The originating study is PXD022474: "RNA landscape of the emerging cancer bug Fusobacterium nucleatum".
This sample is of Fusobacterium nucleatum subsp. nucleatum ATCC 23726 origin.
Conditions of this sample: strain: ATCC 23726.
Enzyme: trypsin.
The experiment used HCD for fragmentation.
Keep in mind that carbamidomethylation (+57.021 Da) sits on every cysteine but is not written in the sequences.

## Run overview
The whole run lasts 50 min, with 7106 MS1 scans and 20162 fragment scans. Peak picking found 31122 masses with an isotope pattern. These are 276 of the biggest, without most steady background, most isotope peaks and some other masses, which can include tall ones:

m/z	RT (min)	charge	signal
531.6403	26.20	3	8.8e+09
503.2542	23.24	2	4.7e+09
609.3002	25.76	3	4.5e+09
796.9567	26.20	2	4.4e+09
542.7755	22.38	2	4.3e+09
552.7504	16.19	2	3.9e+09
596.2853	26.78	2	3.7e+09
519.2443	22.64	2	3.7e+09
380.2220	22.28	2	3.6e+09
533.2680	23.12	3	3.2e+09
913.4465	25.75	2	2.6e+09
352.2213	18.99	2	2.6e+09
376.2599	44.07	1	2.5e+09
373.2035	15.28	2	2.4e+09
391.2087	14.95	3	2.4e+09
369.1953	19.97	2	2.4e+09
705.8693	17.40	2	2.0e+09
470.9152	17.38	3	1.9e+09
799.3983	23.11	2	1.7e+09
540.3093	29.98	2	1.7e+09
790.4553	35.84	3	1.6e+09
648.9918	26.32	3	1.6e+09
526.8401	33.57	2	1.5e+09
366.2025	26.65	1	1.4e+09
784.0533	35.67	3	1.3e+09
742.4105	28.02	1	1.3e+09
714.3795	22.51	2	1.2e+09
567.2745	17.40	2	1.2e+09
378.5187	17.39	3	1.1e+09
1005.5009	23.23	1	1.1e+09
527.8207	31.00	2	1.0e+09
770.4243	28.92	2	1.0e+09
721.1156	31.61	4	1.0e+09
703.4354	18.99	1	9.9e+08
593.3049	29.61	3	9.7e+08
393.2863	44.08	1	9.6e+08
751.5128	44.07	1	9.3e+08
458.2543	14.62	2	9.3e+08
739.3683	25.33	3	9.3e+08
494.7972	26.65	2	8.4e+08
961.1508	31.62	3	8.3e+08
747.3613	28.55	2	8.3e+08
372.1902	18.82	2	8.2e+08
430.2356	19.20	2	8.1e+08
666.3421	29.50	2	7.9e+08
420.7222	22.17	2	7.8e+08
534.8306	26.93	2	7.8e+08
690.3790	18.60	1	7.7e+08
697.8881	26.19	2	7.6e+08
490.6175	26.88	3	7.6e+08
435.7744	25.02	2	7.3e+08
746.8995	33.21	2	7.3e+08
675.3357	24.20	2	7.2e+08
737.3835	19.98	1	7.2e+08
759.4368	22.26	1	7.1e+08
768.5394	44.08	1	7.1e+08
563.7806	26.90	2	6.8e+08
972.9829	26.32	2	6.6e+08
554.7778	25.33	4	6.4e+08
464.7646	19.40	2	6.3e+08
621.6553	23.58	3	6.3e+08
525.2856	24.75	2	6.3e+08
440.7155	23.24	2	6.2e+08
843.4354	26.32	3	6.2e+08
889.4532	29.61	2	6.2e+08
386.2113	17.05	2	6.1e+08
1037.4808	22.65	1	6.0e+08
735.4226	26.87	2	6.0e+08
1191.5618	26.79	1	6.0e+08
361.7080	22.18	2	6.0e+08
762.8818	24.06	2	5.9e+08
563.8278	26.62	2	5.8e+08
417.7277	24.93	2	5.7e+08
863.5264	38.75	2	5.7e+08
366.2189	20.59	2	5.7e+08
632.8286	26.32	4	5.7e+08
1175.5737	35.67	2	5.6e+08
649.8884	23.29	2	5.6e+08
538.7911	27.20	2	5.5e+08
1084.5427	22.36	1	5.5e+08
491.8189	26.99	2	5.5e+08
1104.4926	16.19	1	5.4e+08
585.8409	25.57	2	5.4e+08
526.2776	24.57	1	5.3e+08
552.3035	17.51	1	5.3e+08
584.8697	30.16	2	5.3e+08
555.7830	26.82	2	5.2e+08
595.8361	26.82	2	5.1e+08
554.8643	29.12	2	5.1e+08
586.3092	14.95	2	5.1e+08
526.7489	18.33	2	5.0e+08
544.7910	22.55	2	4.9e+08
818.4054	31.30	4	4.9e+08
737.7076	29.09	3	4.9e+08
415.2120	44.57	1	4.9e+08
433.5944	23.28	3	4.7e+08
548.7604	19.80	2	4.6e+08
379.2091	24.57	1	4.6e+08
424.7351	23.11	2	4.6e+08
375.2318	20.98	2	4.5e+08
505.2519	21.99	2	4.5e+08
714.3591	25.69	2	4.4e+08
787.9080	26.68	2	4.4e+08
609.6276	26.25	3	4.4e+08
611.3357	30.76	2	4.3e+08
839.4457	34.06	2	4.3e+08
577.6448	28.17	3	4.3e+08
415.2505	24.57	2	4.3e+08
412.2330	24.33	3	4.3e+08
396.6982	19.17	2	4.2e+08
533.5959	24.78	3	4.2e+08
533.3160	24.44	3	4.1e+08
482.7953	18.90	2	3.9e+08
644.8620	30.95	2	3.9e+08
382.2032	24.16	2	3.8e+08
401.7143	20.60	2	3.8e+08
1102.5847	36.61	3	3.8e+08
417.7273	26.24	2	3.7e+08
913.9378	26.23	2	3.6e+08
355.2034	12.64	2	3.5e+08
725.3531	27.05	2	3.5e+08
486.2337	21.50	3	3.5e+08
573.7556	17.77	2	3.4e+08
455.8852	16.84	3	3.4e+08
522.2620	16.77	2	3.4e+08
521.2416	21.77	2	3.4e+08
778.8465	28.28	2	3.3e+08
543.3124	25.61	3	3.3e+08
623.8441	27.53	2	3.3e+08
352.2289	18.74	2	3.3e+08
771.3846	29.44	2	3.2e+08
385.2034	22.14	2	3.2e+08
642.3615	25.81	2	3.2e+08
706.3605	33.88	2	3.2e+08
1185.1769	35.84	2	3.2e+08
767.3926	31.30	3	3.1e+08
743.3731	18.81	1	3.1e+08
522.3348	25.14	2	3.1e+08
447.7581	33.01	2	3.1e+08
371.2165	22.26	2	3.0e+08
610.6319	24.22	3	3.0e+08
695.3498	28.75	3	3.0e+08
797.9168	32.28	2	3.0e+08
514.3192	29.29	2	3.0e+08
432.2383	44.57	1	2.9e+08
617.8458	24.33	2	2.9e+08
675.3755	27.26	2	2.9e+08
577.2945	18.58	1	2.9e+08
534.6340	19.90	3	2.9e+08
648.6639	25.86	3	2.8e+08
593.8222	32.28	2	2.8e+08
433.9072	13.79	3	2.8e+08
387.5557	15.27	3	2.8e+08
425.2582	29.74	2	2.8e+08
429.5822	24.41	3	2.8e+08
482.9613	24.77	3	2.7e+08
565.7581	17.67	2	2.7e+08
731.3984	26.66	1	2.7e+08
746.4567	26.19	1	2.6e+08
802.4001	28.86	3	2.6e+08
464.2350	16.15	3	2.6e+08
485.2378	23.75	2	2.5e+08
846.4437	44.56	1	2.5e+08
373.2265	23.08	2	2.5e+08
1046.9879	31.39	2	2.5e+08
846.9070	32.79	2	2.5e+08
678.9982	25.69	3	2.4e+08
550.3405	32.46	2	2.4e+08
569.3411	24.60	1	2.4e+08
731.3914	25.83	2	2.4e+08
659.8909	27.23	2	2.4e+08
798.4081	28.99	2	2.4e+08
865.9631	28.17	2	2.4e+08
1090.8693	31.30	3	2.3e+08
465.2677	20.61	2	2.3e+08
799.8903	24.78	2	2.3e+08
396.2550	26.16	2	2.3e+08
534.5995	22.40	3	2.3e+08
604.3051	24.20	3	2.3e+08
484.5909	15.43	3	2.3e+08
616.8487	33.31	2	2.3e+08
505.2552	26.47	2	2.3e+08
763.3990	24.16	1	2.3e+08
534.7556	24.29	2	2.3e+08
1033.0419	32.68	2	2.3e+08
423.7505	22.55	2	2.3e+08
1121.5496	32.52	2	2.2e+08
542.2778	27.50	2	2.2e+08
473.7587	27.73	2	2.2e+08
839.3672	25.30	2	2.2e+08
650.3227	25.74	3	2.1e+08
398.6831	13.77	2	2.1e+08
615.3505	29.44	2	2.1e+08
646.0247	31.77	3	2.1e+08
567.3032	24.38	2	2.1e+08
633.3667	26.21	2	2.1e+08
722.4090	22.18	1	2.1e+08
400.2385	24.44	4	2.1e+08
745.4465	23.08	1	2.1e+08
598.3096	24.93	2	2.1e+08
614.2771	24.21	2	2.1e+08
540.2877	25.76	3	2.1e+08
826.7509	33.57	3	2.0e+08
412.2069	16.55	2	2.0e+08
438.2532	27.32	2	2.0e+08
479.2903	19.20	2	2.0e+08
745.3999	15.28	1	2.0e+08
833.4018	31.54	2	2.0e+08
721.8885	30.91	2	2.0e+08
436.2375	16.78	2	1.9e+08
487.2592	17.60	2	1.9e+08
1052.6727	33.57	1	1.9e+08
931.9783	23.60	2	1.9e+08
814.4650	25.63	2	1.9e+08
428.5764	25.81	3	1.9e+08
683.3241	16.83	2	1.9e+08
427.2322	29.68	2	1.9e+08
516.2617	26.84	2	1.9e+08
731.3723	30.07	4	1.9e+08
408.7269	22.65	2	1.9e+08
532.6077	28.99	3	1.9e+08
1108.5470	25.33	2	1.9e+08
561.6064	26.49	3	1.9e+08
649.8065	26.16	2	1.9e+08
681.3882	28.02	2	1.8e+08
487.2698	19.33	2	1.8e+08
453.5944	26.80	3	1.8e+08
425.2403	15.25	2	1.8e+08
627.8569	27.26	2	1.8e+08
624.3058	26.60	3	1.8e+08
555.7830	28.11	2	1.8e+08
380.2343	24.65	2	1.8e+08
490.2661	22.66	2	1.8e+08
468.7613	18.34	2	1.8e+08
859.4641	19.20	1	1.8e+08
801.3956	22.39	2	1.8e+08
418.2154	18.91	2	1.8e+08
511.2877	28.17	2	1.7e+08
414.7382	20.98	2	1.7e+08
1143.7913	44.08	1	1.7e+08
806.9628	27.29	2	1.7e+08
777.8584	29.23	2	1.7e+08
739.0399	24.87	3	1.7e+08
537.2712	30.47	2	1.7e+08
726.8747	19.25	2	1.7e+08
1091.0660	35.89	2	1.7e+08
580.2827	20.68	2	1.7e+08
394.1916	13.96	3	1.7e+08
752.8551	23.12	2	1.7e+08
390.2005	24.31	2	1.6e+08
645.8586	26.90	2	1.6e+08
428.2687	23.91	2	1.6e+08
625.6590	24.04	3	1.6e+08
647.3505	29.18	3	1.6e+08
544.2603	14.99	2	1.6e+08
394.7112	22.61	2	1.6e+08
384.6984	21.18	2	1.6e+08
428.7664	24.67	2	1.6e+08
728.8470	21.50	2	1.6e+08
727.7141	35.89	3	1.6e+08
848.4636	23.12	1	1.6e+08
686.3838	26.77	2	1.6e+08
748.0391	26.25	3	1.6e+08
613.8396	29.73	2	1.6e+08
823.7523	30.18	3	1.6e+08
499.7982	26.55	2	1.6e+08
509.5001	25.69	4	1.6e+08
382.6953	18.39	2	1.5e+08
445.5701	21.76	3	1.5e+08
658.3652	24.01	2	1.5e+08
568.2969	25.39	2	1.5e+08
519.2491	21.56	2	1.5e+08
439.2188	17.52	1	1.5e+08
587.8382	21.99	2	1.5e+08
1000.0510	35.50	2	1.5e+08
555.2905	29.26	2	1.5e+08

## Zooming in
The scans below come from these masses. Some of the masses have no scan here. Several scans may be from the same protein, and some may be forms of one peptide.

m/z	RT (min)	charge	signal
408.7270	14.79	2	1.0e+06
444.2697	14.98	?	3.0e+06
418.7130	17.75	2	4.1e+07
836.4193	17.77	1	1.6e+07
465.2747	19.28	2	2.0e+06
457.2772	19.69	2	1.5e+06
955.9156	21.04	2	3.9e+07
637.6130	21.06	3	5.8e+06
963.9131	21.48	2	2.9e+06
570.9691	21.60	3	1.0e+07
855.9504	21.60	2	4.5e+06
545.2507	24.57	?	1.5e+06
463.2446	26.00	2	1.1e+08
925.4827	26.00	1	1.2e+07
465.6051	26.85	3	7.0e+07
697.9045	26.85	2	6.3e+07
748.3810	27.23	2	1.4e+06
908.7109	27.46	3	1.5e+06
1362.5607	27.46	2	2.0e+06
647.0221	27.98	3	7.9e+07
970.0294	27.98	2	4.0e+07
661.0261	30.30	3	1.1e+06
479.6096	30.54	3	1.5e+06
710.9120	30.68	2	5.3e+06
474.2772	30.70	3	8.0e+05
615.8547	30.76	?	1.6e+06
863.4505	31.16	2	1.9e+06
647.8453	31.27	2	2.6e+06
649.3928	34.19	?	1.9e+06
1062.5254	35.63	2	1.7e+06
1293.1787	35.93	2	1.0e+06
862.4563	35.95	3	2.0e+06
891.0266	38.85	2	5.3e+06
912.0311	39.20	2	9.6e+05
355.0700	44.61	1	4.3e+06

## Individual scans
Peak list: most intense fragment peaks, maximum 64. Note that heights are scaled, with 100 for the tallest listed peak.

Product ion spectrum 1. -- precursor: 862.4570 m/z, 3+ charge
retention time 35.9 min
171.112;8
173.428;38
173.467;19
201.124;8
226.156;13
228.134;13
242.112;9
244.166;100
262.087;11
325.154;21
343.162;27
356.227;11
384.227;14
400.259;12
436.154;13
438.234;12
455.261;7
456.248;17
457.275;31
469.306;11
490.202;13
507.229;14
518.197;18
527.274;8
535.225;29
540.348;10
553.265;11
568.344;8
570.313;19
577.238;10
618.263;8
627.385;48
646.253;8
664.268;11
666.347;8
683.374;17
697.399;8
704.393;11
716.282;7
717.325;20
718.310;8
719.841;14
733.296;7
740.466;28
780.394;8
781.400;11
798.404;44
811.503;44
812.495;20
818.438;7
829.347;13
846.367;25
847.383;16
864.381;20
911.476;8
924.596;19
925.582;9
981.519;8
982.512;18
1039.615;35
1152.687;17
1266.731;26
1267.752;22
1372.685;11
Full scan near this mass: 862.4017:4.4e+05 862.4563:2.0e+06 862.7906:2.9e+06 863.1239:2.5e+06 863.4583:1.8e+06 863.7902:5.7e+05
ID: SSM(ox)NVESIPTGSINLDIALGIGGVPK
Probability correct: 0.99
Annotated peaks: 244.166 is y2, 400.259 is y4, 457.275 is y5, 627.385 is y7, 740.466 is y8, 811.503 is y9, 924.596 is y10, 1039.615 is y11, 1152.687 is y12, 1266.731 is y13, 436.154 is b4, 535.225 is b5, 664.268 is b6, 864.381 is b8, 226.156 is y2-H2O, 568.344 is y12-NH3++, 518.197 is b5-NH3, 646.253 is b6-H2O, 733.296 is b7-H2O, 846.367 is b8-H2O, 507.229 is a5, 171.112 is internal LG, 201.124 is internal SI, 228.134 is internal IN, 262.087 is internal M(ox)N, 325.154 is internal NVE-H2O, 343.162 is internal NVE, 456.248 is internal INLD, 490.202 is internal M(ox)NVE

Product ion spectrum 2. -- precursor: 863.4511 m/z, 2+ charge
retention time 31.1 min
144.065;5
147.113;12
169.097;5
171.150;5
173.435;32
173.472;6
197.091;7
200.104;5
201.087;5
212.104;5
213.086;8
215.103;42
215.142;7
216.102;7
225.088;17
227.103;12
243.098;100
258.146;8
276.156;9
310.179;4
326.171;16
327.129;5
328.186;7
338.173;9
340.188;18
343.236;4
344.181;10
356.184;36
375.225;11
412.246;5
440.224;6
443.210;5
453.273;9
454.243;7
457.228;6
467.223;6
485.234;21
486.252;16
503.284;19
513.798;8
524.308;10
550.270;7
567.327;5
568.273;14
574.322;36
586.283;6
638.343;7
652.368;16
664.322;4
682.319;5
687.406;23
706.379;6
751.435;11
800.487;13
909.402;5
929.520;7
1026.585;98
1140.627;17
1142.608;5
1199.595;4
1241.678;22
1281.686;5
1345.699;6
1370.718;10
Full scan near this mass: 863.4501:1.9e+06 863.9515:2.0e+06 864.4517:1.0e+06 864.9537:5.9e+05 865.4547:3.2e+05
ID: (ac)-AELETNPELLAQVEK
Probability correct: 0.80
Annotated peaks: 147.113 is y1, 276.156 is y2, 375.225 is y3, 503.284 is y4, 574.322 is y5, 687.406 is y6, 800.487 is y7, 1026.585 is y9, 513.798 is y9++, 1140.627 is y10, 1241.678 is y11, 1370.718 is y12, 243.098 is b2, 356.184 is b3, 258.146 is y2-H2O, 486.252 is y4-NH3, 225.088 is b2-H2O, 338.173 is b3-H2O, 215.103 is a2, 328.186 is a3, 200.104 is internal AQ, 212.104 is internal NP, 227.103 is internal PE, 326.171 is internal LET-H2O, 340.188 is internal PEL, 344.181 is internal LET, 453.273 is internal PELL, 524.308 is internal PELLA, 652.368 is internal PELLAQ

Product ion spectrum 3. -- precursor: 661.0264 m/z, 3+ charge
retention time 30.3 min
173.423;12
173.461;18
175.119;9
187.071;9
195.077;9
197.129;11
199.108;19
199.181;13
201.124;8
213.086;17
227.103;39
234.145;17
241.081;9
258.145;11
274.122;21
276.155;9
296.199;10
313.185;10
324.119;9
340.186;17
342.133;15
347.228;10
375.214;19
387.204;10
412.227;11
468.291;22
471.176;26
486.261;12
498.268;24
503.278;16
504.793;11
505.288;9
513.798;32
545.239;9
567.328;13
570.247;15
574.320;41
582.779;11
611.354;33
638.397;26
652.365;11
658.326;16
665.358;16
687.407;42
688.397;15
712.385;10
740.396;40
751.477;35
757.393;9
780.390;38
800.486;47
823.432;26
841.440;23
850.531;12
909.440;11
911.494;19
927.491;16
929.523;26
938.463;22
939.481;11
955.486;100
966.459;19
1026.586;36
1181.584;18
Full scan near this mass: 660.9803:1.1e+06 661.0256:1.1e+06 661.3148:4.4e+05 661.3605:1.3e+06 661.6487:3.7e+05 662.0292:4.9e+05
ID: (ac)-VRAELETNPELLAQVEK
Probability correct: 0.50
Annotated peaks: 276.155 is y2, 503.278 is y4, 574.320 is y5, 687.407 is y6, 800.486 is y7, 929.523 is y8, 1026.586 is y9, 513.798 is y9++, 498.268 is b4, 611.354 is b5, 740.396 is b6, 841.440 is b7, 955.486 is b8, 1181.584 is b10, 258.145 is y2-H2O, 486.261 is y4-NH3, 504.793 is y9-H2O++, 505.288 is y9-NH3++, 911.494 is y16-H2O++, 823.432 is b7-H2O, 938.463 is b8-NH3, 582.779 is b10-NH3++, 927.491 is a8, 199.108 is internal PE-CO, 227.103 is internal PE, 313.185 is internal LAQ, 340.186 is internal PEL, 652.365 is internal PELLAQ

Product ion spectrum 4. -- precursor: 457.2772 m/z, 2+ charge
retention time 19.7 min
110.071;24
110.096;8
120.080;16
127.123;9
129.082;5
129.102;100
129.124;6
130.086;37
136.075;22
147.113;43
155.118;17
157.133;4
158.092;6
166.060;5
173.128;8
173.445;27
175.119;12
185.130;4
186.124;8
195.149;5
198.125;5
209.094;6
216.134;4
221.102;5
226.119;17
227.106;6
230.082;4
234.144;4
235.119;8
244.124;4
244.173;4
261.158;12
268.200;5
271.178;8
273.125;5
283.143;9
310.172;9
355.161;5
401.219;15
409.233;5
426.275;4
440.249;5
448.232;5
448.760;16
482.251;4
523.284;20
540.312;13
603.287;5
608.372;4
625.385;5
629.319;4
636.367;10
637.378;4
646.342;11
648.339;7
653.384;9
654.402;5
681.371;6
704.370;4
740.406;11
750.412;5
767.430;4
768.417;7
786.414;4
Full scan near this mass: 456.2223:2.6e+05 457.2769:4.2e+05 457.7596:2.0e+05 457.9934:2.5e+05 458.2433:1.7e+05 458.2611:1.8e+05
ID: (+26)-KLTGNLNK
Probability correct: 0.85
Annotated peaks: 147.113 is y1, 261.158 is y2, 646.342 is y6, 155.118 is b1, 268.200 is b2, 426.275 is b4, 540.312 is b5, 767.430 is b7, 129.102 is y1-H2O, 130.086 is y1-NH3, 629.319 is y6-NH3, 523.284 is b5-NH3, 636.367 is b6-NH3, 750.412 is b7-NH3, 127.123 is a1, 448.760 is prec-NH3++

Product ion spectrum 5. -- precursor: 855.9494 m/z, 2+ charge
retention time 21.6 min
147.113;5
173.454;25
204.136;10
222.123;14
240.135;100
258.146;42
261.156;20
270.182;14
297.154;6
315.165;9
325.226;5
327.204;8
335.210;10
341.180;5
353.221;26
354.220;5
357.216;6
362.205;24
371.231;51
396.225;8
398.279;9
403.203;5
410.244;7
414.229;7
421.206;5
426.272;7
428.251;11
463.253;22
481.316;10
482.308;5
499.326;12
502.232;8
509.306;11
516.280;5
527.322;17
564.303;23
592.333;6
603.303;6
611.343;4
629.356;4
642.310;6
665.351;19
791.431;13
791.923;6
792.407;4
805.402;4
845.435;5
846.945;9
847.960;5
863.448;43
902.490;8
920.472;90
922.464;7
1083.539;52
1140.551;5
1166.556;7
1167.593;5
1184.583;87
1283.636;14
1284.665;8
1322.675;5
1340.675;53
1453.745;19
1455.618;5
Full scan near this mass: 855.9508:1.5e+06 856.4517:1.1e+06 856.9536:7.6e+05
ID: EKIGVTYGPTTTTTGGK
Probability correct: 0.99
Annotated peaks: 147.113 is y1, 204.136 is y2, 261.156 is y3, 362.205 is y4, 463.253 is y5, 564.303 is y6, 665.351 is y7, 863.448 is y9, 920.472 is y10, 1083.539 is y11, 1184.583 is y12, 1283.636 is y13, 1340.675 is y14, 1453.745 is y15, 258.146 is b2, 371.231 is b3, 428.251 is b4, 527.322 is b5, 791.431 is b7, 845.435 is y9-H2O, 1322.675 is y14-H2O, 240.135 is b2-H2O, 353.221 is b3-H2O, 410.244 is b4-H2O, 509.306 is b5-H2O, 611.343 is b6-NH3, 499.326 is a5, 846.945 is prec-H2O++, 270.182 is internal IGV, 398.279 is internal KIGV, 603.303 is internal PTTTTT

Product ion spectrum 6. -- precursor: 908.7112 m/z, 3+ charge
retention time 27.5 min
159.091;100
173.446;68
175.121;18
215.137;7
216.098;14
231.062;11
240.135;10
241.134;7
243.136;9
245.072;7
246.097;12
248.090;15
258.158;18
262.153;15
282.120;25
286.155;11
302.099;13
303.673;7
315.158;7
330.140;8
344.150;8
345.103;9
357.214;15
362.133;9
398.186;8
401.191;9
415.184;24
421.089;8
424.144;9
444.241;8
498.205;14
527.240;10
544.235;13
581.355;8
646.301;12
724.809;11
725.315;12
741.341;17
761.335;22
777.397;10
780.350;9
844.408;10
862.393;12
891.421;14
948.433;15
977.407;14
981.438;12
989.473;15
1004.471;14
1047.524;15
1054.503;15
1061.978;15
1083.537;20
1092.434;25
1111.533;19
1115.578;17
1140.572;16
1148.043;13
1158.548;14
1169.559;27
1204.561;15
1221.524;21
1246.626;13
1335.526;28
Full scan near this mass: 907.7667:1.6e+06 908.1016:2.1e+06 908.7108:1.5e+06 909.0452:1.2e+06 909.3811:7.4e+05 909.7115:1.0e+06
ID: KEVSSDDTDDENLEIDDAIEENND
Probability correct: 0.90
Annotated peaks: 248.090 is y2, 362.133 is y3, 357.214 is b3, 444.241 is b4, 646.301 is b6, 761.335 is b7, 862.393 is b8, 977.407 is b9, 1092.434 is b10, 1335.526 is b12, 724.809 is b13++, 231.062 is y2-NH3, 345.103 is y3-NH3, 240.135 is b2-H2O, 302.099 is internal DDA, 415.184 is internal IDDA, 725.315 is b13++ isotope

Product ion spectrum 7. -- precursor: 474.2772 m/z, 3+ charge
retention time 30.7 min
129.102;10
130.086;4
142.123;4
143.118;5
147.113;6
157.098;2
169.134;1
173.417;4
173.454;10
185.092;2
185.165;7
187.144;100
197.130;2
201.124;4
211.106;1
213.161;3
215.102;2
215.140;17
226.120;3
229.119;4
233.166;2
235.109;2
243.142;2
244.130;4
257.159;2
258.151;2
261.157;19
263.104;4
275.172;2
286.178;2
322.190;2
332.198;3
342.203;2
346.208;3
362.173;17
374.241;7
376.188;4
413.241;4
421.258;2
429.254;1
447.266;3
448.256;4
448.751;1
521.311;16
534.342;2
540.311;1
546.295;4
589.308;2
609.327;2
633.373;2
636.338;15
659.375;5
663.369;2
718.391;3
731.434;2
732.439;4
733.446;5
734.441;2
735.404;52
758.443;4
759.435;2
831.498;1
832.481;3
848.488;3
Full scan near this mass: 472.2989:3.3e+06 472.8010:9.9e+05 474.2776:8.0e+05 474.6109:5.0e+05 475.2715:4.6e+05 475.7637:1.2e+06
ID: (+26)-TTLALHVIAEAQK
Probability correct: 0.40
Annotated peaks: 147.113 is y1, 275.172 is y2, 346.208 is y3, 546.295 is y5, 659.375 is y6, 758.443 is y7, 448.256 is y8++, 540.311 is y10++, 229.119 is b2, 342.203 is b3, 413.241 is b4, 332.198 is b6++, 129.102 is y1-H2O, 130.086 is y1-NH3, 257.159 is y2-H2O, 211.106 is b2-H2O, 201.124 is a2

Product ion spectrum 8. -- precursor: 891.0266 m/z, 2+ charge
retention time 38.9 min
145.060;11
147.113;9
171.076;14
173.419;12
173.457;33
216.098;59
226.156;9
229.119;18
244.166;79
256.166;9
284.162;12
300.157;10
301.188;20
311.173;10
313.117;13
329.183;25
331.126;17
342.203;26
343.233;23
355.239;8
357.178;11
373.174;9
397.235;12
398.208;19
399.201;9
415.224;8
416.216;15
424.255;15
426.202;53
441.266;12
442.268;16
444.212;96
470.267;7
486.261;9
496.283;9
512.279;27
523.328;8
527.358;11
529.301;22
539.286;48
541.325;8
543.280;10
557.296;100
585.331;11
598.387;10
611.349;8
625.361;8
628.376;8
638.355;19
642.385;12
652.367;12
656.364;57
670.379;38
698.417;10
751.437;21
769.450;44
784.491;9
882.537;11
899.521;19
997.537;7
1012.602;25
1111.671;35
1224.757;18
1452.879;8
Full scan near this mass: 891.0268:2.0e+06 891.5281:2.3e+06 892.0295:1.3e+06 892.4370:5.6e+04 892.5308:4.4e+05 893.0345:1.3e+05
ID: SGAIDLIVIDSVAALVPK
Probability correct: 0.99
Annotated peaks: 147.113 is y1, 244.166 is y2, 343.233 is y3, 527.358 is y5, 598.387 is y6, 784.491 is y8, 899.521 is y9, 1012.602 is y10, 1111.671 is y11, 1224.757 is y12, 1452.879 is y14, 145.060 is b2, 216.098 is b3, 329.183 is b4, 444.212 is b5, 557.296 is b6, 670.379 is b7, 769.450 is b8, 882.537 is b9, 997.537 is b10, 226.156 is y2-H2O, 441.266 is y9-H2O++, 311.173 is b4-H2O, 426.202 is b5-H2O, 539.286 is b6-H2O, 652.367 is b7-H2O, 751.437 is b8-H2O, 301.188 is a4, 416.216 is a5, 529.301 is a6, 642.385 is a7, 229.119 is internal ID, 256.166 is internal AAL, 300.157 is internal AID, 342.203 is internal IDL, 357.178 is internal GAID, 373.174 is internal DSVA

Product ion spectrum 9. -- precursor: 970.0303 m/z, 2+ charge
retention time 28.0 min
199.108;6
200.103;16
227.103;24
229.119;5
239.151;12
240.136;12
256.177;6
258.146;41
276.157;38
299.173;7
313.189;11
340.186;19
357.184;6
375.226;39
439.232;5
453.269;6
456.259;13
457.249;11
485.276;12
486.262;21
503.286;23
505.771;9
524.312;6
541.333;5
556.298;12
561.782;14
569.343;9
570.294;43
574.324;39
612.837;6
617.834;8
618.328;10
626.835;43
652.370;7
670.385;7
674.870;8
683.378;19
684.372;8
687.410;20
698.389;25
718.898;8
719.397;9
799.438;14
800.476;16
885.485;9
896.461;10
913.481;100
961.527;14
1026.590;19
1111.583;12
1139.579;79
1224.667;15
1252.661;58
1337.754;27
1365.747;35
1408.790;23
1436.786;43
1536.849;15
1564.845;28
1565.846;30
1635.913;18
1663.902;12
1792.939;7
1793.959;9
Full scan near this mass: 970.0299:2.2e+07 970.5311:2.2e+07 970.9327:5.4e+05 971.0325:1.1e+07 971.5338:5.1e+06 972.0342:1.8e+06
ID: VRAELETNPELLAQVEK
Probability correct: 0.99
Annotated peaks: 276.157 is y2, 375.226 is y3, 503.286 is y4, 574.324 is y5, 687.410 is y6, 1026.590 is y9, 256.177 is b2, 456.259 is b4, 569.343 is b5, 698.389 is b6, 799.438 is b7, 913.481 is b8, 505.771 is b9++, 1139.579 is b10, 570.294 is b10++, 1252.661 is b11, 626.835 is b11++, 1365.747 is b12, 683.378 is b12++, 1436.786 is b13, 718.898 is b13++, 1564.845 is b14, 1663.902 is b15, 258.146 is y2-H2O, 485.276 is y4-H2O, 486.262 is y4-NH3, 670.385 is y6-NH3, 1224.667 is y11-NH3, 612.837 is y11-NH3++, 239.151 is b2-NH3, 439.232 is b4-NH3, 896.461 is b8-NH3, 561.782 is b10-NH3++, 617.834 is b11-H2O++, 618.328 is b11-NH3++, 674.870 is b12-NH3++, 885.485 is a8, 1111.583 is a10, 1337.754 is a12, 1408.790 is a13, 1536.849 is a14, 1635.913 is a15, 961.527 is prec-NH3++, 199.108 is internal PE-CO, 200.103 is internal AQ, 227.103 is internal PE, 229.119 is internal VE, 299.173 is internal AQV, 313.189 is internal LAQ, 340.186 is internal PEL, 524.312 is internal PELLA, 652.370 is internal PELLAQ, 719.397 is b13++ isotope, 1565.846 is b14 isotope

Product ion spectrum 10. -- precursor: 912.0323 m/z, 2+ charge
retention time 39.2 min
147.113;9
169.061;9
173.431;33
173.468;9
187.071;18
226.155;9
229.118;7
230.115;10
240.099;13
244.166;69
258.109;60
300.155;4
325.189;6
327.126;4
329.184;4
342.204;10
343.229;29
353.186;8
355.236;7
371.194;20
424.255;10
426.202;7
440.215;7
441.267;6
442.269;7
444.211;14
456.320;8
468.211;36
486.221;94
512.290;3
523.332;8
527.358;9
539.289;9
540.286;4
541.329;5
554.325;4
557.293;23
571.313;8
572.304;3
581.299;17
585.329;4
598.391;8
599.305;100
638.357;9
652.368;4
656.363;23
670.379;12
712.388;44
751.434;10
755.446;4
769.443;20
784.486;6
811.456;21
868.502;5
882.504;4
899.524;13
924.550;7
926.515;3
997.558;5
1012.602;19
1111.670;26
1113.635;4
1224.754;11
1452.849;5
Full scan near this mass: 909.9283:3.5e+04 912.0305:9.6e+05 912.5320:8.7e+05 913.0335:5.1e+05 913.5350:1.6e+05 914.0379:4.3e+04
Relative to scan 8, the neutral mass is about 42.01 Da heavier. Recurring here: that scan's y5, y6, y8, y9, y10, y11, y12 and y14. Moved by the same mass: that scan's b2 to 187.071, b3 to 258.109, b4 to 371.194, b5 to 486.221, b6 to 599.305.
ID: (ac)-SGAIDLIVIDSVAALVPK
Probability correct: 0.90
Annotated peaks: 147.113 is y1, 244.166 is y2, 343.229 is y3, 456.320 is y4, 527.358 is y5, 598.391 is y6, 784.486 is y8, 899.524 is y9, 1012.602 is y10, 1111.670 is y11, 1224.754 is y12, 1452.849 is y14, 187.071 is b2, 258.109 is b3, 371.194 is b4, 486.221 is b5, 599.305 is b6, 712.388 is b7, 811.456 is b8, 924.550 is b9, 226.155 is y2-H2O, 882.504 is y9-NH3, 441.267 is y9-H2O++, 169.061 is b2-H2O, 240.099 is b3-H2O, 353.186 is b4-H2O, 468.211 is b5-H2O, 581.299 is b6-H2O, 230.115 is a3, 571.313 is a6, 229.118 is internal ID, 300.155 is internal AID, 329.184 is internal SVAA, 342.204 is internal IDL, 355.236 is internal VAAL

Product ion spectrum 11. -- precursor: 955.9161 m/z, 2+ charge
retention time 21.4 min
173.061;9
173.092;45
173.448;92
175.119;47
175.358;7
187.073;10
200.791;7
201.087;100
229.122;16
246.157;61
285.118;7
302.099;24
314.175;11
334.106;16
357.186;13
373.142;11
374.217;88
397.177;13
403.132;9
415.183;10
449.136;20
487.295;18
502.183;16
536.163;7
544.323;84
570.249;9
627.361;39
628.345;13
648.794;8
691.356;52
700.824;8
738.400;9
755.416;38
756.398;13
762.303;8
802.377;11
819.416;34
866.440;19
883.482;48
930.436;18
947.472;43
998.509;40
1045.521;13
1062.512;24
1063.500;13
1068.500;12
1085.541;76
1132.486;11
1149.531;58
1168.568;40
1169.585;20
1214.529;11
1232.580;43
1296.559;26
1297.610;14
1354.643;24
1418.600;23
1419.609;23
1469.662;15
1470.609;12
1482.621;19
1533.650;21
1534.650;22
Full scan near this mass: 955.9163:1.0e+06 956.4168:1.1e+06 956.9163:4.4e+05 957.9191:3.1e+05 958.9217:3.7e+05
ID: AEIDGEM(ox)SDQQM(ox)GLQAR
Probability correct: 0.99
Annotated peaks: 175.119 is y1, 246.157 is y2, 374.217 is y3, 487.295 is y4, 544.323 is y5, 691.356 is y6, 819.416 is y7, 947.472 is y8, 1062.512 is y9, 1149.531 is y10, 1296.559 is y11, 648.794 is y11++, 1482.621 is y13, 201.087 is b2, 314.175 is b3, 762.303 is b7, 357.186 is y3-NH3, 627.361 is y6-CH4SO, 755.416 is y7-CH4SO, 802.377 is y7-NH3, 930.436 is y8-NH3, 998.509 is y9-CH4SO, 1085.541 is y10-CH4SO, 1132.486 is y10-NH3, 173.092 is a2, 187.073 is internal GE, 302.099 is internal DGE, 334.106 is internal GEM(ox), 415.183 is internal EIDG, 449.136 is internal DGEM(ox)

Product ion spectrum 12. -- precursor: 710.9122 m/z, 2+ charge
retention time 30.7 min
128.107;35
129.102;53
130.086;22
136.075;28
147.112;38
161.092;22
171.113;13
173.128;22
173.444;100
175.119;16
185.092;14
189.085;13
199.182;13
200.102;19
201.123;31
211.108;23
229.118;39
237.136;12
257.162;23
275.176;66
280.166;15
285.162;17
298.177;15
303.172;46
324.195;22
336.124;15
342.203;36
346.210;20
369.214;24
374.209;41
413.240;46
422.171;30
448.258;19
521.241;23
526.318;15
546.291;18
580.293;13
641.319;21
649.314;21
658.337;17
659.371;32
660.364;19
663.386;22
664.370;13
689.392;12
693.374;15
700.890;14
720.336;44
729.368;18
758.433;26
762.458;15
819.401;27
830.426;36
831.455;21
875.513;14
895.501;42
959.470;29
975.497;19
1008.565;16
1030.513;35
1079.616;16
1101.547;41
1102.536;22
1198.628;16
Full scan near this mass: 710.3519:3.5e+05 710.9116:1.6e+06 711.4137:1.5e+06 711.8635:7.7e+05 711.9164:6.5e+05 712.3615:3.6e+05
ID: (+26)-TTLALHVIAEAQK
Probability correct: 0.85
Annotated peaks: 147.112 is y1, 275.176 is y2, 346.210 is y3, 546.291 is y5, 659.371 is y6, 758.433 is y7, 895.501 is y8, 448.258 is y8++, 1008.565 is y9, 1079.616 is y10, 229.118 is b2, 342.203 is b3, 413.240 is b4, 526.318 is b5, 663.386 is b6, 762.458 is b7, 129.102 is y1-H2O, 130.086 is y1-NH3, 257.162 is y2-H2O, 211.108 is b2-H2O, 324.195 is b3-H2O, 201.123 is a2

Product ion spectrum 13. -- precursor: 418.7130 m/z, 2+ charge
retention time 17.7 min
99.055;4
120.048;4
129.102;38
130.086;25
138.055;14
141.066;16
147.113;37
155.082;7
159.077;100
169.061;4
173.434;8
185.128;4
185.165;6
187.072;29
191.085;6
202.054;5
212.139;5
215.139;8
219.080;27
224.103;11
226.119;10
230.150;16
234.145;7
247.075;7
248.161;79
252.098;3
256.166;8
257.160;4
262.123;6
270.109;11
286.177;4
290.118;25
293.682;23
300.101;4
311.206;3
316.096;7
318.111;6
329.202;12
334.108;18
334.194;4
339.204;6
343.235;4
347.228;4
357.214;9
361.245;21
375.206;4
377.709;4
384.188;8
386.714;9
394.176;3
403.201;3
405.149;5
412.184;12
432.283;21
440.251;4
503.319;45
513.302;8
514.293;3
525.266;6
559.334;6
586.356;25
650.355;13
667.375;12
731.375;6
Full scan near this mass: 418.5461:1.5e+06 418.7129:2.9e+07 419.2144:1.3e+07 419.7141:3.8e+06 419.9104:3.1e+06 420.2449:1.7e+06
ID: DAM(ox)AAITK
Probability correct: 0.99
Annotated peaks: 147.113 is y1, 248.161 is y2, 361.245 is y3, 432.283 is y4, 503.319 is y5, 650.355 is y6, 187.072 is b2, 334.108 is b3, 129.102 is y1-H2O, 130.086 is y1-NH3, 230.150 is y2-H2O, 343.235 is y3-H2O, 586.356 is y6-CH4SO, 169.061 is b2-H2O, 270.109 is b3-CH4SO, 316.096 is b3-H2O, 412.184 is b5-CH4SO, 525.266 is b6-CH4SO, 159.077 is a2, 386.714 is prec-CH4SO++, 185.128 is internal AI, 191.085 is internal AM(ox)-CO, 215.139 is internal IT, 219.080 is internal AM(ox), 256.166 is internal AAI, 286.177 is internal AIT, 290.118 is internal AM(ox)A, 357.214 is internal AAIT, 403.201 is internal M(ox)AAI

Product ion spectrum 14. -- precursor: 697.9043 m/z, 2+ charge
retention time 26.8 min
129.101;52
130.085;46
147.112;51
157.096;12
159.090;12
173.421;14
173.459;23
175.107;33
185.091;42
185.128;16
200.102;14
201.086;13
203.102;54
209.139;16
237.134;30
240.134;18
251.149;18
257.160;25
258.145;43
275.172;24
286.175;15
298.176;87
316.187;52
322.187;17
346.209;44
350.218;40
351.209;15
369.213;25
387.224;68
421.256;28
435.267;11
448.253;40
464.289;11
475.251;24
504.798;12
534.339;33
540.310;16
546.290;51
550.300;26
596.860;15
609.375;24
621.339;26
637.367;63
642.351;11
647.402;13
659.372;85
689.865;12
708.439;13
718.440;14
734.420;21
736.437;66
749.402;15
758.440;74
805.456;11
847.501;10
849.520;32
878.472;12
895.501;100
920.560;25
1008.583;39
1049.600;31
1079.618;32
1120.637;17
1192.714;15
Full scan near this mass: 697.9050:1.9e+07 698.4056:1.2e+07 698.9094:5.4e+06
Relative to scan 12, the neutral mass is about 26.02 Da lighter. Recurring here: that scan's y3, y5, y6, y7, y8, y8++, y9 and y10. Moved by the same mass: scan 12's b2 to 203.102, b3 to 316.187, b4 to 387.224, b6 to 637.367, b7 to 736.437.
ID: TTLALHVIAEAQK
Probability correct: 0.99
Annotated peaks: 147.112 is y1, 275.172 is y2, 346.209 is y3, 475.251 is y4, 546.290 is y5, 659.372 is y6, 758.440 is y7, 895.501 is y8, 448.253 is y8++, 1008.583 is y9, 504.798 is y9++, 1079.618 is y10, 540.310 is y10++, 1192.714 is y11, 596.860 is y11++, 203.102 is b2, 316.187 is b3, 387.224 is b4, 637.367 is b6, 736.437 is b7, 849.520 is b8, 920.560 is b9, 1049.600 is b10, 1120.637 is b11, 129.101 is y1-H2O, 130.085 is y1-NH3, 257.160 is y2-H2O, 258.145 is y2-NH3, 642.351 is y6-NH3, 878.472 is y8-NH3, 185.091 is b2-H2O, 298.176 is b3-H2O, 369.213 is b4-H2O, 175.107 is a2, 609.375 is a6, 708.439 is a7, 185.128 is internal LA, 200.102 is internal AQ, 201.086 is internal AE, 209.139 is internal HV-CO, 237.134 is internal HV, 251.149 is internal LH, 286.175 is internal TLA, 322.187 is internal ALH, 350.218 is internal LHV, 421.256 is internal ALHV

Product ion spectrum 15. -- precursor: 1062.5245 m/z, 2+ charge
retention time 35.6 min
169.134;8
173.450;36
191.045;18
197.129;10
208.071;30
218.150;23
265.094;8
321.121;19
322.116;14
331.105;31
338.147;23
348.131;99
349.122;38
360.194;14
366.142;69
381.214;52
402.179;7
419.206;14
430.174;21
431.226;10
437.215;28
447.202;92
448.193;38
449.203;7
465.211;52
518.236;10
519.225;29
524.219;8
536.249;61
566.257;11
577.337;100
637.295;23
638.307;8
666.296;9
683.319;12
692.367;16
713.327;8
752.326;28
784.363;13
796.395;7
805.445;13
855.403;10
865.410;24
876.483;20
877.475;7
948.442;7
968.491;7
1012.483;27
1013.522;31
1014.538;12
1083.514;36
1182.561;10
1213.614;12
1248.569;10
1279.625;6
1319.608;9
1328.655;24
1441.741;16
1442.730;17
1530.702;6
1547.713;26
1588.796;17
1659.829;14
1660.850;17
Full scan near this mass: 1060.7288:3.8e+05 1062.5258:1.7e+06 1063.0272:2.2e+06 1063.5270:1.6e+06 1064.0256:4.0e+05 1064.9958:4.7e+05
ID: unassigned

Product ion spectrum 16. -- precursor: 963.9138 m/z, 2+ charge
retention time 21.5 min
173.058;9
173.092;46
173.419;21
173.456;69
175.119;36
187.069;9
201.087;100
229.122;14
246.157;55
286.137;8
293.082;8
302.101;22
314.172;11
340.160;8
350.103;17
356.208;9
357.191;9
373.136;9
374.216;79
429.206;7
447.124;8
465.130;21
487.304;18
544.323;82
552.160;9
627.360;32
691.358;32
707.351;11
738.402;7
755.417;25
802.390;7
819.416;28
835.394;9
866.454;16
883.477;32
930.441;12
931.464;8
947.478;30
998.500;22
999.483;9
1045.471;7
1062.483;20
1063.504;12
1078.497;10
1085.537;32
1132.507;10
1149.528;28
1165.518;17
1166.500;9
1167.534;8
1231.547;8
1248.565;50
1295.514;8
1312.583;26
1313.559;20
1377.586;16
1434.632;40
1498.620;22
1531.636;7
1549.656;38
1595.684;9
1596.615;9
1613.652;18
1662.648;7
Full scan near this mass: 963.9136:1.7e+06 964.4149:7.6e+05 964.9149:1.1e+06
Against scan 11, the neutral mass is about 16.00 Da heavier. Shared peaks include scan 11's y2, y3, y4, y5, y6, y7, y8 and y10. Shifted by that mass: that scan's y11 to 1312.583, y13 to 1498.620.
ID: AEIDGEM(diox)SDQQM(ox)GLQAR
Probability correct: 0.90
Annotated peaks: 175.119 is y1, 246.157 is y2, 374.216 is y3, 487.304 is y4, 544.323 is y5, 691.358 is y6, 819.416 is y7, 947.478 is y8, 1062.483 is y9, 1149.528 is y10, 1312.583 is y11, 1498.620 is y13, 1613.652 is y14, 201.087 is b2, 314.172 is b3, 429.206 is b4, 356.208 is y3-H2O, 357.191 is y3-NH3, 627.360 is y6-CH4SO, 755.417 is y7-CH4SO, 802.390 is y7-NH3, 883.477 is y8-CH4SO, 930.441 is y8-NH3, 998.500 is y9-CH4SO, 1045.471 is y9-NH3, 1085.537 is y10-CH4SO, 1132.507 is y10-NH3, 1248.565 is y11-CH4SO, 1295.514 is y11-NH3, 1434.632 is y13-CH4SO, 1549.656 is y14-CH4SO, 1596.615 is y14-NH3, 173.092 is a2, 293.082 is internal EM(diox), 302.101 is internal DGE, 350.103 is internal GEM(diox), 465.130 is internal DGEM(diox)

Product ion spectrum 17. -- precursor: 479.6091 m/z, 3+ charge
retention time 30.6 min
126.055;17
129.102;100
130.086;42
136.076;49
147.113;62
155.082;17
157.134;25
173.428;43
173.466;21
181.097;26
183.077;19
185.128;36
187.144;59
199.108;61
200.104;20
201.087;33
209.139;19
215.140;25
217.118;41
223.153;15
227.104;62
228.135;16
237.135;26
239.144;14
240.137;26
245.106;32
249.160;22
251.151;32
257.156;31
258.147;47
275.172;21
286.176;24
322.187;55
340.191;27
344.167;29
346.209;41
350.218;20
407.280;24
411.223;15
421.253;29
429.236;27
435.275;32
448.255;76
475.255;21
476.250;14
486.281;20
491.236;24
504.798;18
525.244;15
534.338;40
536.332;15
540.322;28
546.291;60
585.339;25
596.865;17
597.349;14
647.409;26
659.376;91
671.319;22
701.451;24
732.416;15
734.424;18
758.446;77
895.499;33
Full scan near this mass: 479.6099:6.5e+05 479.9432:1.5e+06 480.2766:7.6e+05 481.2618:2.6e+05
Against scan 14, the neutral mass is about 42.01 Da heavier. Shared peaks include that scan's y5, y6, y7, y8, y8++, y9++, y10++ and y11++. Shifted by that mass: scan 14's b4 to 429.236.
ID: (ac)-TTLALHVIAEAQK
Probability correct: 0.90
Annotated peaks: 147.113 is y1, 275.172 is y2, 346.209 is y3, 475.255 is y4, 546.291 is y5, 659.376 is y6, 758.446 is y7, 895.499 is y8, 448.255 is y8++, 504.798 is y9++, 540.322 is y10++, 596.865 is y11++, 429.236 is b4, 340.191 is b6++, 129.102 is y1-H2O, 130.086 is y1-NH3, 258.147 is y2-NH3, 227.104 is b2-H2O, 411.223 is b4-H2O, 217.118 is a2, 286.176 is internal TLA, 322.187 is internal ALH, 350.218 is internal LHV, 435.275 is internal LALH

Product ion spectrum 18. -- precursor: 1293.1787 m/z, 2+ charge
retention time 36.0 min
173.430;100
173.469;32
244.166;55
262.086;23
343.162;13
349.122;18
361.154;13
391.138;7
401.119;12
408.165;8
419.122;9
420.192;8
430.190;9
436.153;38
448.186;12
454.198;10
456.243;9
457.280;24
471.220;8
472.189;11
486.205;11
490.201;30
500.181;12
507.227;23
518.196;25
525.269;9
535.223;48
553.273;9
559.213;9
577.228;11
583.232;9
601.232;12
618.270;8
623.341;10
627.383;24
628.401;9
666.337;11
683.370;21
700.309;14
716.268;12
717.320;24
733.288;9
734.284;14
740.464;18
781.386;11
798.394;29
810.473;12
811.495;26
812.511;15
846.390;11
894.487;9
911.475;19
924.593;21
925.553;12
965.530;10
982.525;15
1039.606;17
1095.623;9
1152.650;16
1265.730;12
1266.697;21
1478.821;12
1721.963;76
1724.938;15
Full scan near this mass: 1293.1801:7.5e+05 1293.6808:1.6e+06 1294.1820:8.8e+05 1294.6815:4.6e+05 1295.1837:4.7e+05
Same neutral mass as scan 1, at another charge and at about the same time. Recurring here: that scan's b5, y2, y5, y7, y8, y9, y10 and y11.
ID: SSM(ox)NVESIPTGSINLDIALGIGGVPK
Probability correct: 0.90
Annotated peaks: 244.166 is y2, 457.280 is y5, 627.383 is y7, 740.464 is y8, 811.495 is y9, 924.593 is y10, 1039.606 is y11, 1721.963 is y18, 436.153 is b4, 535.223 is b5, 419.122 is b4-NH3, 471.220 is b5-CH4SO, 518.196 is b5-NH3, 733.288 is b7-H2O, 507.227 is a5, 343.162 is internal NVE, 361.154 is internal M(ox)NV, 430.190 is internal NVES, 448.186 is internal SM(ox)NV, 456.243 is internal INLD

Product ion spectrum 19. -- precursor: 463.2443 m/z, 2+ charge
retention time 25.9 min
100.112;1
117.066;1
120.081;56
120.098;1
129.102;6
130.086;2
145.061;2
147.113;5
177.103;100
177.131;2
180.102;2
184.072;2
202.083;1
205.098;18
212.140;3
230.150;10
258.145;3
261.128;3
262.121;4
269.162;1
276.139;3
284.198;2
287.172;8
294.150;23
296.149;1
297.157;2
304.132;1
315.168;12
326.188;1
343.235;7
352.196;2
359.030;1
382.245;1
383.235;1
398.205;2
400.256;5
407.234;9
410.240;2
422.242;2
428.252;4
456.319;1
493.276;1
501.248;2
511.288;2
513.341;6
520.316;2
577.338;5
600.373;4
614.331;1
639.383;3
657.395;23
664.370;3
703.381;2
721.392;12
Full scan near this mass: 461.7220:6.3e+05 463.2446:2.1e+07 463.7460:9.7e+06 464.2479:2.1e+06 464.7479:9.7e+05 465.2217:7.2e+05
ID: GFGSGLIM(ox)K
Probability correct: 0.99
Annotated peaks: 147.113 is y1, 294.150 is y2, 407.234 is y3, 520.316 is y4, 577.338 is y5, 664.370 is y6, 721.392 is y7, 205.098 is b2, 262.121 is b3, 129.102 is y1-H2O, 130.086 is y1-NH3, 230.150 is y2-CH4SO, 276.139 is y2-H2O, 343.235 is y3-CH4SO, 456.319 is y4-CH4SO, 513.341 is y5-CH4SO, 600.373 is y6-CH4SO, 657.395 is y7-CH4SO, 703.381 is y7-H2O, 352.196 is y7-H2O++, 501.248 is b6-H2O, 614.331 is b7-H2O, 177.103 is a2, 117.066 is internal GS-CO, 145.061 is internal GS, 184.072 is internal GSG-H2O, 202.083 is internal GSG, 258.145 is internal SGL, 261.128 is internal IM(ox), 284.198 is internal GLI, 315.168 is internal GSGL, 120.081 is F immonium

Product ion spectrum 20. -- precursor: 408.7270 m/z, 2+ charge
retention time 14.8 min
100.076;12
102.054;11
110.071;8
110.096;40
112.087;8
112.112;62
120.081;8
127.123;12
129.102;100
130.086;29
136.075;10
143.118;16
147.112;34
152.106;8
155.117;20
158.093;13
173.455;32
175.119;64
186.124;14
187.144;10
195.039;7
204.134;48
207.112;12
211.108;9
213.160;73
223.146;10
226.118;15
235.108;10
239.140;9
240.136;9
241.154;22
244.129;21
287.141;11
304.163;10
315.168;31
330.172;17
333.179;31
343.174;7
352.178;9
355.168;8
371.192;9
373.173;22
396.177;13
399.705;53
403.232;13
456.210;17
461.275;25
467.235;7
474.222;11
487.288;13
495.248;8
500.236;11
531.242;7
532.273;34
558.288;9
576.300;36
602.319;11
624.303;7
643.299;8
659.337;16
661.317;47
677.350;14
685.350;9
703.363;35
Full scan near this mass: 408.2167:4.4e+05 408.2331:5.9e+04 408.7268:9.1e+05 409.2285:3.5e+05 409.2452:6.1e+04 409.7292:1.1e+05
ID: (+26)-ITDKEGK
Probability correct: 0.75
Annotated peaks: 147.112 is y1, 204.134 is y2, 333.179 is y3, 461.275 is y4, 576.300 is y5, 677.350 is y6, 241.154 is b2, 129.102 is y1-H2O, 130.086 is y1-NH3, 186.124 is y2-H2O, 315.168 is y3-H2O, 558.288 is y5-H2O, 659.337 is y6-H2O, 330.172 is y6-H2O++, 223.146 is b2-H2O, 112.112 is a1, 213.160 is a2, 373.173 is internal DKE, 474.222 is internal TDKE, 102.054 is E immonium

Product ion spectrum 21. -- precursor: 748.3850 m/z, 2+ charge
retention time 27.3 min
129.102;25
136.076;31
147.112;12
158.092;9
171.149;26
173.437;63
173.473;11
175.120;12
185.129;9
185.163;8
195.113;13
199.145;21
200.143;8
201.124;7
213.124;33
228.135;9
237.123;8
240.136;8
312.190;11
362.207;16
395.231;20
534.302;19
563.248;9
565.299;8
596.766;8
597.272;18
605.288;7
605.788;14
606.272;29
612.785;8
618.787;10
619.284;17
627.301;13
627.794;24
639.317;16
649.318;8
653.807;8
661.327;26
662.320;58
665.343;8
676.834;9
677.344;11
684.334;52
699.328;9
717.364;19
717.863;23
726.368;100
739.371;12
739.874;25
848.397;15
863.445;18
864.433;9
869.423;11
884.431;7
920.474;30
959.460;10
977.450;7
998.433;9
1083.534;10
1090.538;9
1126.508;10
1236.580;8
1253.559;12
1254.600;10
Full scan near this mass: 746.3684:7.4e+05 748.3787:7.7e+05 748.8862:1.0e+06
Compared with scan 5, the neutral mass is about 215.13 Da lighter. The peaks in common include scan 5's y1, y4, y7, y9, y10 and y11. Moved by the same mass: that scan's b4 to 213.124 (b2 here), b5 to 312.190 (b3 here).
ID: (ac)-IGVTYGPTTTTTGGK
Probability correct: 0.85
Annotated peaks: 147.112 is y1, 362.207 is y4, 665.343 is y7, 863.445 is y9, 920.474 is y10, 1083.534 is y11, 213.124 is b2, 312.190 is b3, 129.102 is y1-H2O, 662.320 is y14-NH3++, 195.113 is b2-H2O, 395.231 is b4-H2O, 185.129 is a2, 739.371 is prec-H2O++, 739.874 is prec-NH3++, 136.076 is Y immonium

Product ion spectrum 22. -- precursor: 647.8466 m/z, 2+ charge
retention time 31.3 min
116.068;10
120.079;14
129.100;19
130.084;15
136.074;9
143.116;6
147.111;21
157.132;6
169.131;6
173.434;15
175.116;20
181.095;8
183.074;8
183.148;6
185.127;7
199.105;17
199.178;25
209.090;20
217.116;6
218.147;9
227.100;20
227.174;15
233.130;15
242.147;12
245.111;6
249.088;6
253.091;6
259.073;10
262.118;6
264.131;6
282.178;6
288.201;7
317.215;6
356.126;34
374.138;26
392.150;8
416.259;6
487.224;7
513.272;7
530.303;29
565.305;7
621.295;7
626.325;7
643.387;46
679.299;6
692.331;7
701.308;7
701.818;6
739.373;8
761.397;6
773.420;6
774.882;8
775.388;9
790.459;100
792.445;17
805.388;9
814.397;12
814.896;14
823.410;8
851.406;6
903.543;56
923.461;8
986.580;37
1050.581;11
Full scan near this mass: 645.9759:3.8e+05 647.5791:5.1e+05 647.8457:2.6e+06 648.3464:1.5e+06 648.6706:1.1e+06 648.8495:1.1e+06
ID: (ac)-TTM(ox)IFINQIR
Probability correct: 0.85
Annotated peaks: 175.116 is y1, 288.201 is y2, 416.259 is y3, 530.303 is y4, 643.387 is y5, 790.459 is y6, 903.543 is y7, 1050.581 is y8, 245.111 is b2, 392.150 is b3, 513.272 is y4-NH3, 773.420 is y6-NH3, 986.580 is y8-CH4SO, 227.100 is b2-H2O, 374.138 is b3-H2O, 487.224 is b4-H2O, 116.068 is a1, 217.116 is a2, 242.147 is internal QI, 249.088 is internal TM(ox), 120.079 is F immonium

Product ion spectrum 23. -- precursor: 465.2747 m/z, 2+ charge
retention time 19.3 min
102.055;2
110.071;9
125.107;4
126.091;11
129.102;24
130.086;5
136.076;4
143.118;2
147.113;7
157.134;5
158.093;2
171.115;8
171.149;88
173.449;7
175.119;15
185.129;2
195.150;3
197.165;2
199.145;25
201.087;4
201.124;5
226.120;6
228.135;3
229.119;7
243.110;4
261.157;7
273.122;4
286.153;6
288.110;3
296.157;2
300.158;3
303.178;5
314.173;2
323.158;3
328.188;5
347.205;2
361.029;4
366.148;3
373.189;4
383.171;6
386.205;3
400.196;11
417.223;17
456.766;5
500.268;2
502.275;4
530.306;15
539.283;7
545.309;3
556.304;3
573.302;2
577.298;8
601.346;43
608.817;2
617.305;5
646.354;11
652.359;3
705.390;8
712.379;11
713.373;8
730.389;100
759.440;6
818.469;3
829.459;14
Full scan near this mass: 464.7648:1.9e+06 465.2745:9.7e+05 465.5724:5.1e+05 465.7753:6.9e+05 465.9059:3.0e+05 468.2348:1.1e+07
ID: (ac)-KLTGNLNK
Probability correct: 0.35
Annotated peaks: 147.113 is y1, 261.157 is y2, 545.309 is y5, 646.354 is y6, 759.440 is y7, 171.115 is b1, 556.304 is b5, 129.102 is y1-H2O, 130.086 is y1-NH3, 539.283 is b5-NH3, 652.359 is b6-NH3, 143.118 is a1, 456.766 is prec-NH3++

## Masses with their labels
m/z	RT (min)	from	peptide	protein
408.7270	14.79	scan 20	(+26)-ITDKEGK (uncertain)	recA, if the peptide is right
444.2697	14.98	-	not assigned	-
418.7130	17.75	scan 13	DAM(ox)AAITK	recA
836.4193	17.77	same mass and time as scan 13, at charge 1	DAM(ox)AAITK	recA
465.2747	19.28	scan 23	(ac)-KLTGNLNK (only a guess)	recA, if the peptide is right
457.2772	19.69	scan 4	(+26)-KLTGNLNK	recA
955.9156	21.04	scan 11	AEIDGEM(ox)SDQQM(ox)GLQAR	recA
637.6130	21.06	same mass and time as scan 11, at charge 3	AEIDGEM(ox)SDQQM(ox)GLQAR	recA
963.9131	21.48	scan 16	AEIDGEM(diox)SDQQM(ox)GLQAR	recA
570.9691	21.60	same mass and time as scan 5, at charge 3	EKIGVTYGPTTTTTGGK	recA
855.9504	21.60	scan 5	EKIGVTYGPTTTTTGGK	recA
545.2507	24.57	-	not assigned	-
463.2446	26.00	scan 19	GFGSGLIM(ox)K	recA
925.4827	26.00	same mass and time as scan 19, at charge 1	GFGSGLIM(ox)K	recA
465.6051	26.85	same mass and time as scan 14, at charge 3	TTLALHVIAEAQK	recA
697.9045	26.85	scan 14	TTLALHVIAEAQK	recA
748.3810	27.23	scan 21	(ac)-IGVTYGPTTTTTGGK	recA
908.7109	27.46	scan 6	KEVSSDDTDDENLEIDDAIEENND	a variant or close relative of recA
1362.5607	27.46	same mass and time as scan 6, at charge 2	KEVSSDDTDDENLEIDDAIEENND	a variant or close relative of recA
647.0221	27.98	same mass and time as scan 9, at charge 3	VRAELETNPELLAQVEK	a variant or close relative of recA
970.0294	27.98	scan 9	VRAELETNPELLAQVEK	a variant or close relative of recA
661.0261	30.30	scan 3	(ac)-VRAELETNPELLAQVEK (uncertain)	a variant or close relative of recA, if the peptide is right
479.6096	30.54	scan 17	(ac)-TTLALHVIAEAQK	recA
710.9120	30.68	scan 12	(+26)-TTLALHVIAEAQK	recA
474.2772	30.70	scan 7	(+26)-TTLALHVIAEAQK (only a guess)	recA, if the peptide is right
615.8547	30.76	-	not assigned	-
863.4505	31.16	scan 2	(ac)-AELETNPELLAQVEK (uncertain)	a variant or close relative of recA, if the peptide is right
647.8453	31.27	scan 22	(ac)-TTM(ox)IFINQIR	recA
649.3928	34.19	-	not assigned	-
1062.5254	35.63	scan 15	not assigned	-
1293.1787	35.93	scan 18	SSM(ox)NVESIPTGSINLDIALGIGGVPK	recA
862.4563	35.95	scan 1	SSM(ox)NVESIPTGSINLDIALGIGGVPK	recA
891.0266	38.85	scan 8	SGAIDLIVIDSVAALVPK	recA
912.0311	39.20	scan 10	(ac)-SGAIDLIVIDSVAALVPK	recA
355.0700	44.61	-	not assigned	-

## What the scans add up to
- Scans 1, 4, 5, 6, 8, 9, 10, 11, 12, 13, 14, 16, 17, 18, 19, 21 and 22: 12 peptides of Protein RecA (recA, Q8RFY0) or of its close relatives. Scans 2, 3, 7, 20 and 23 may belong here too.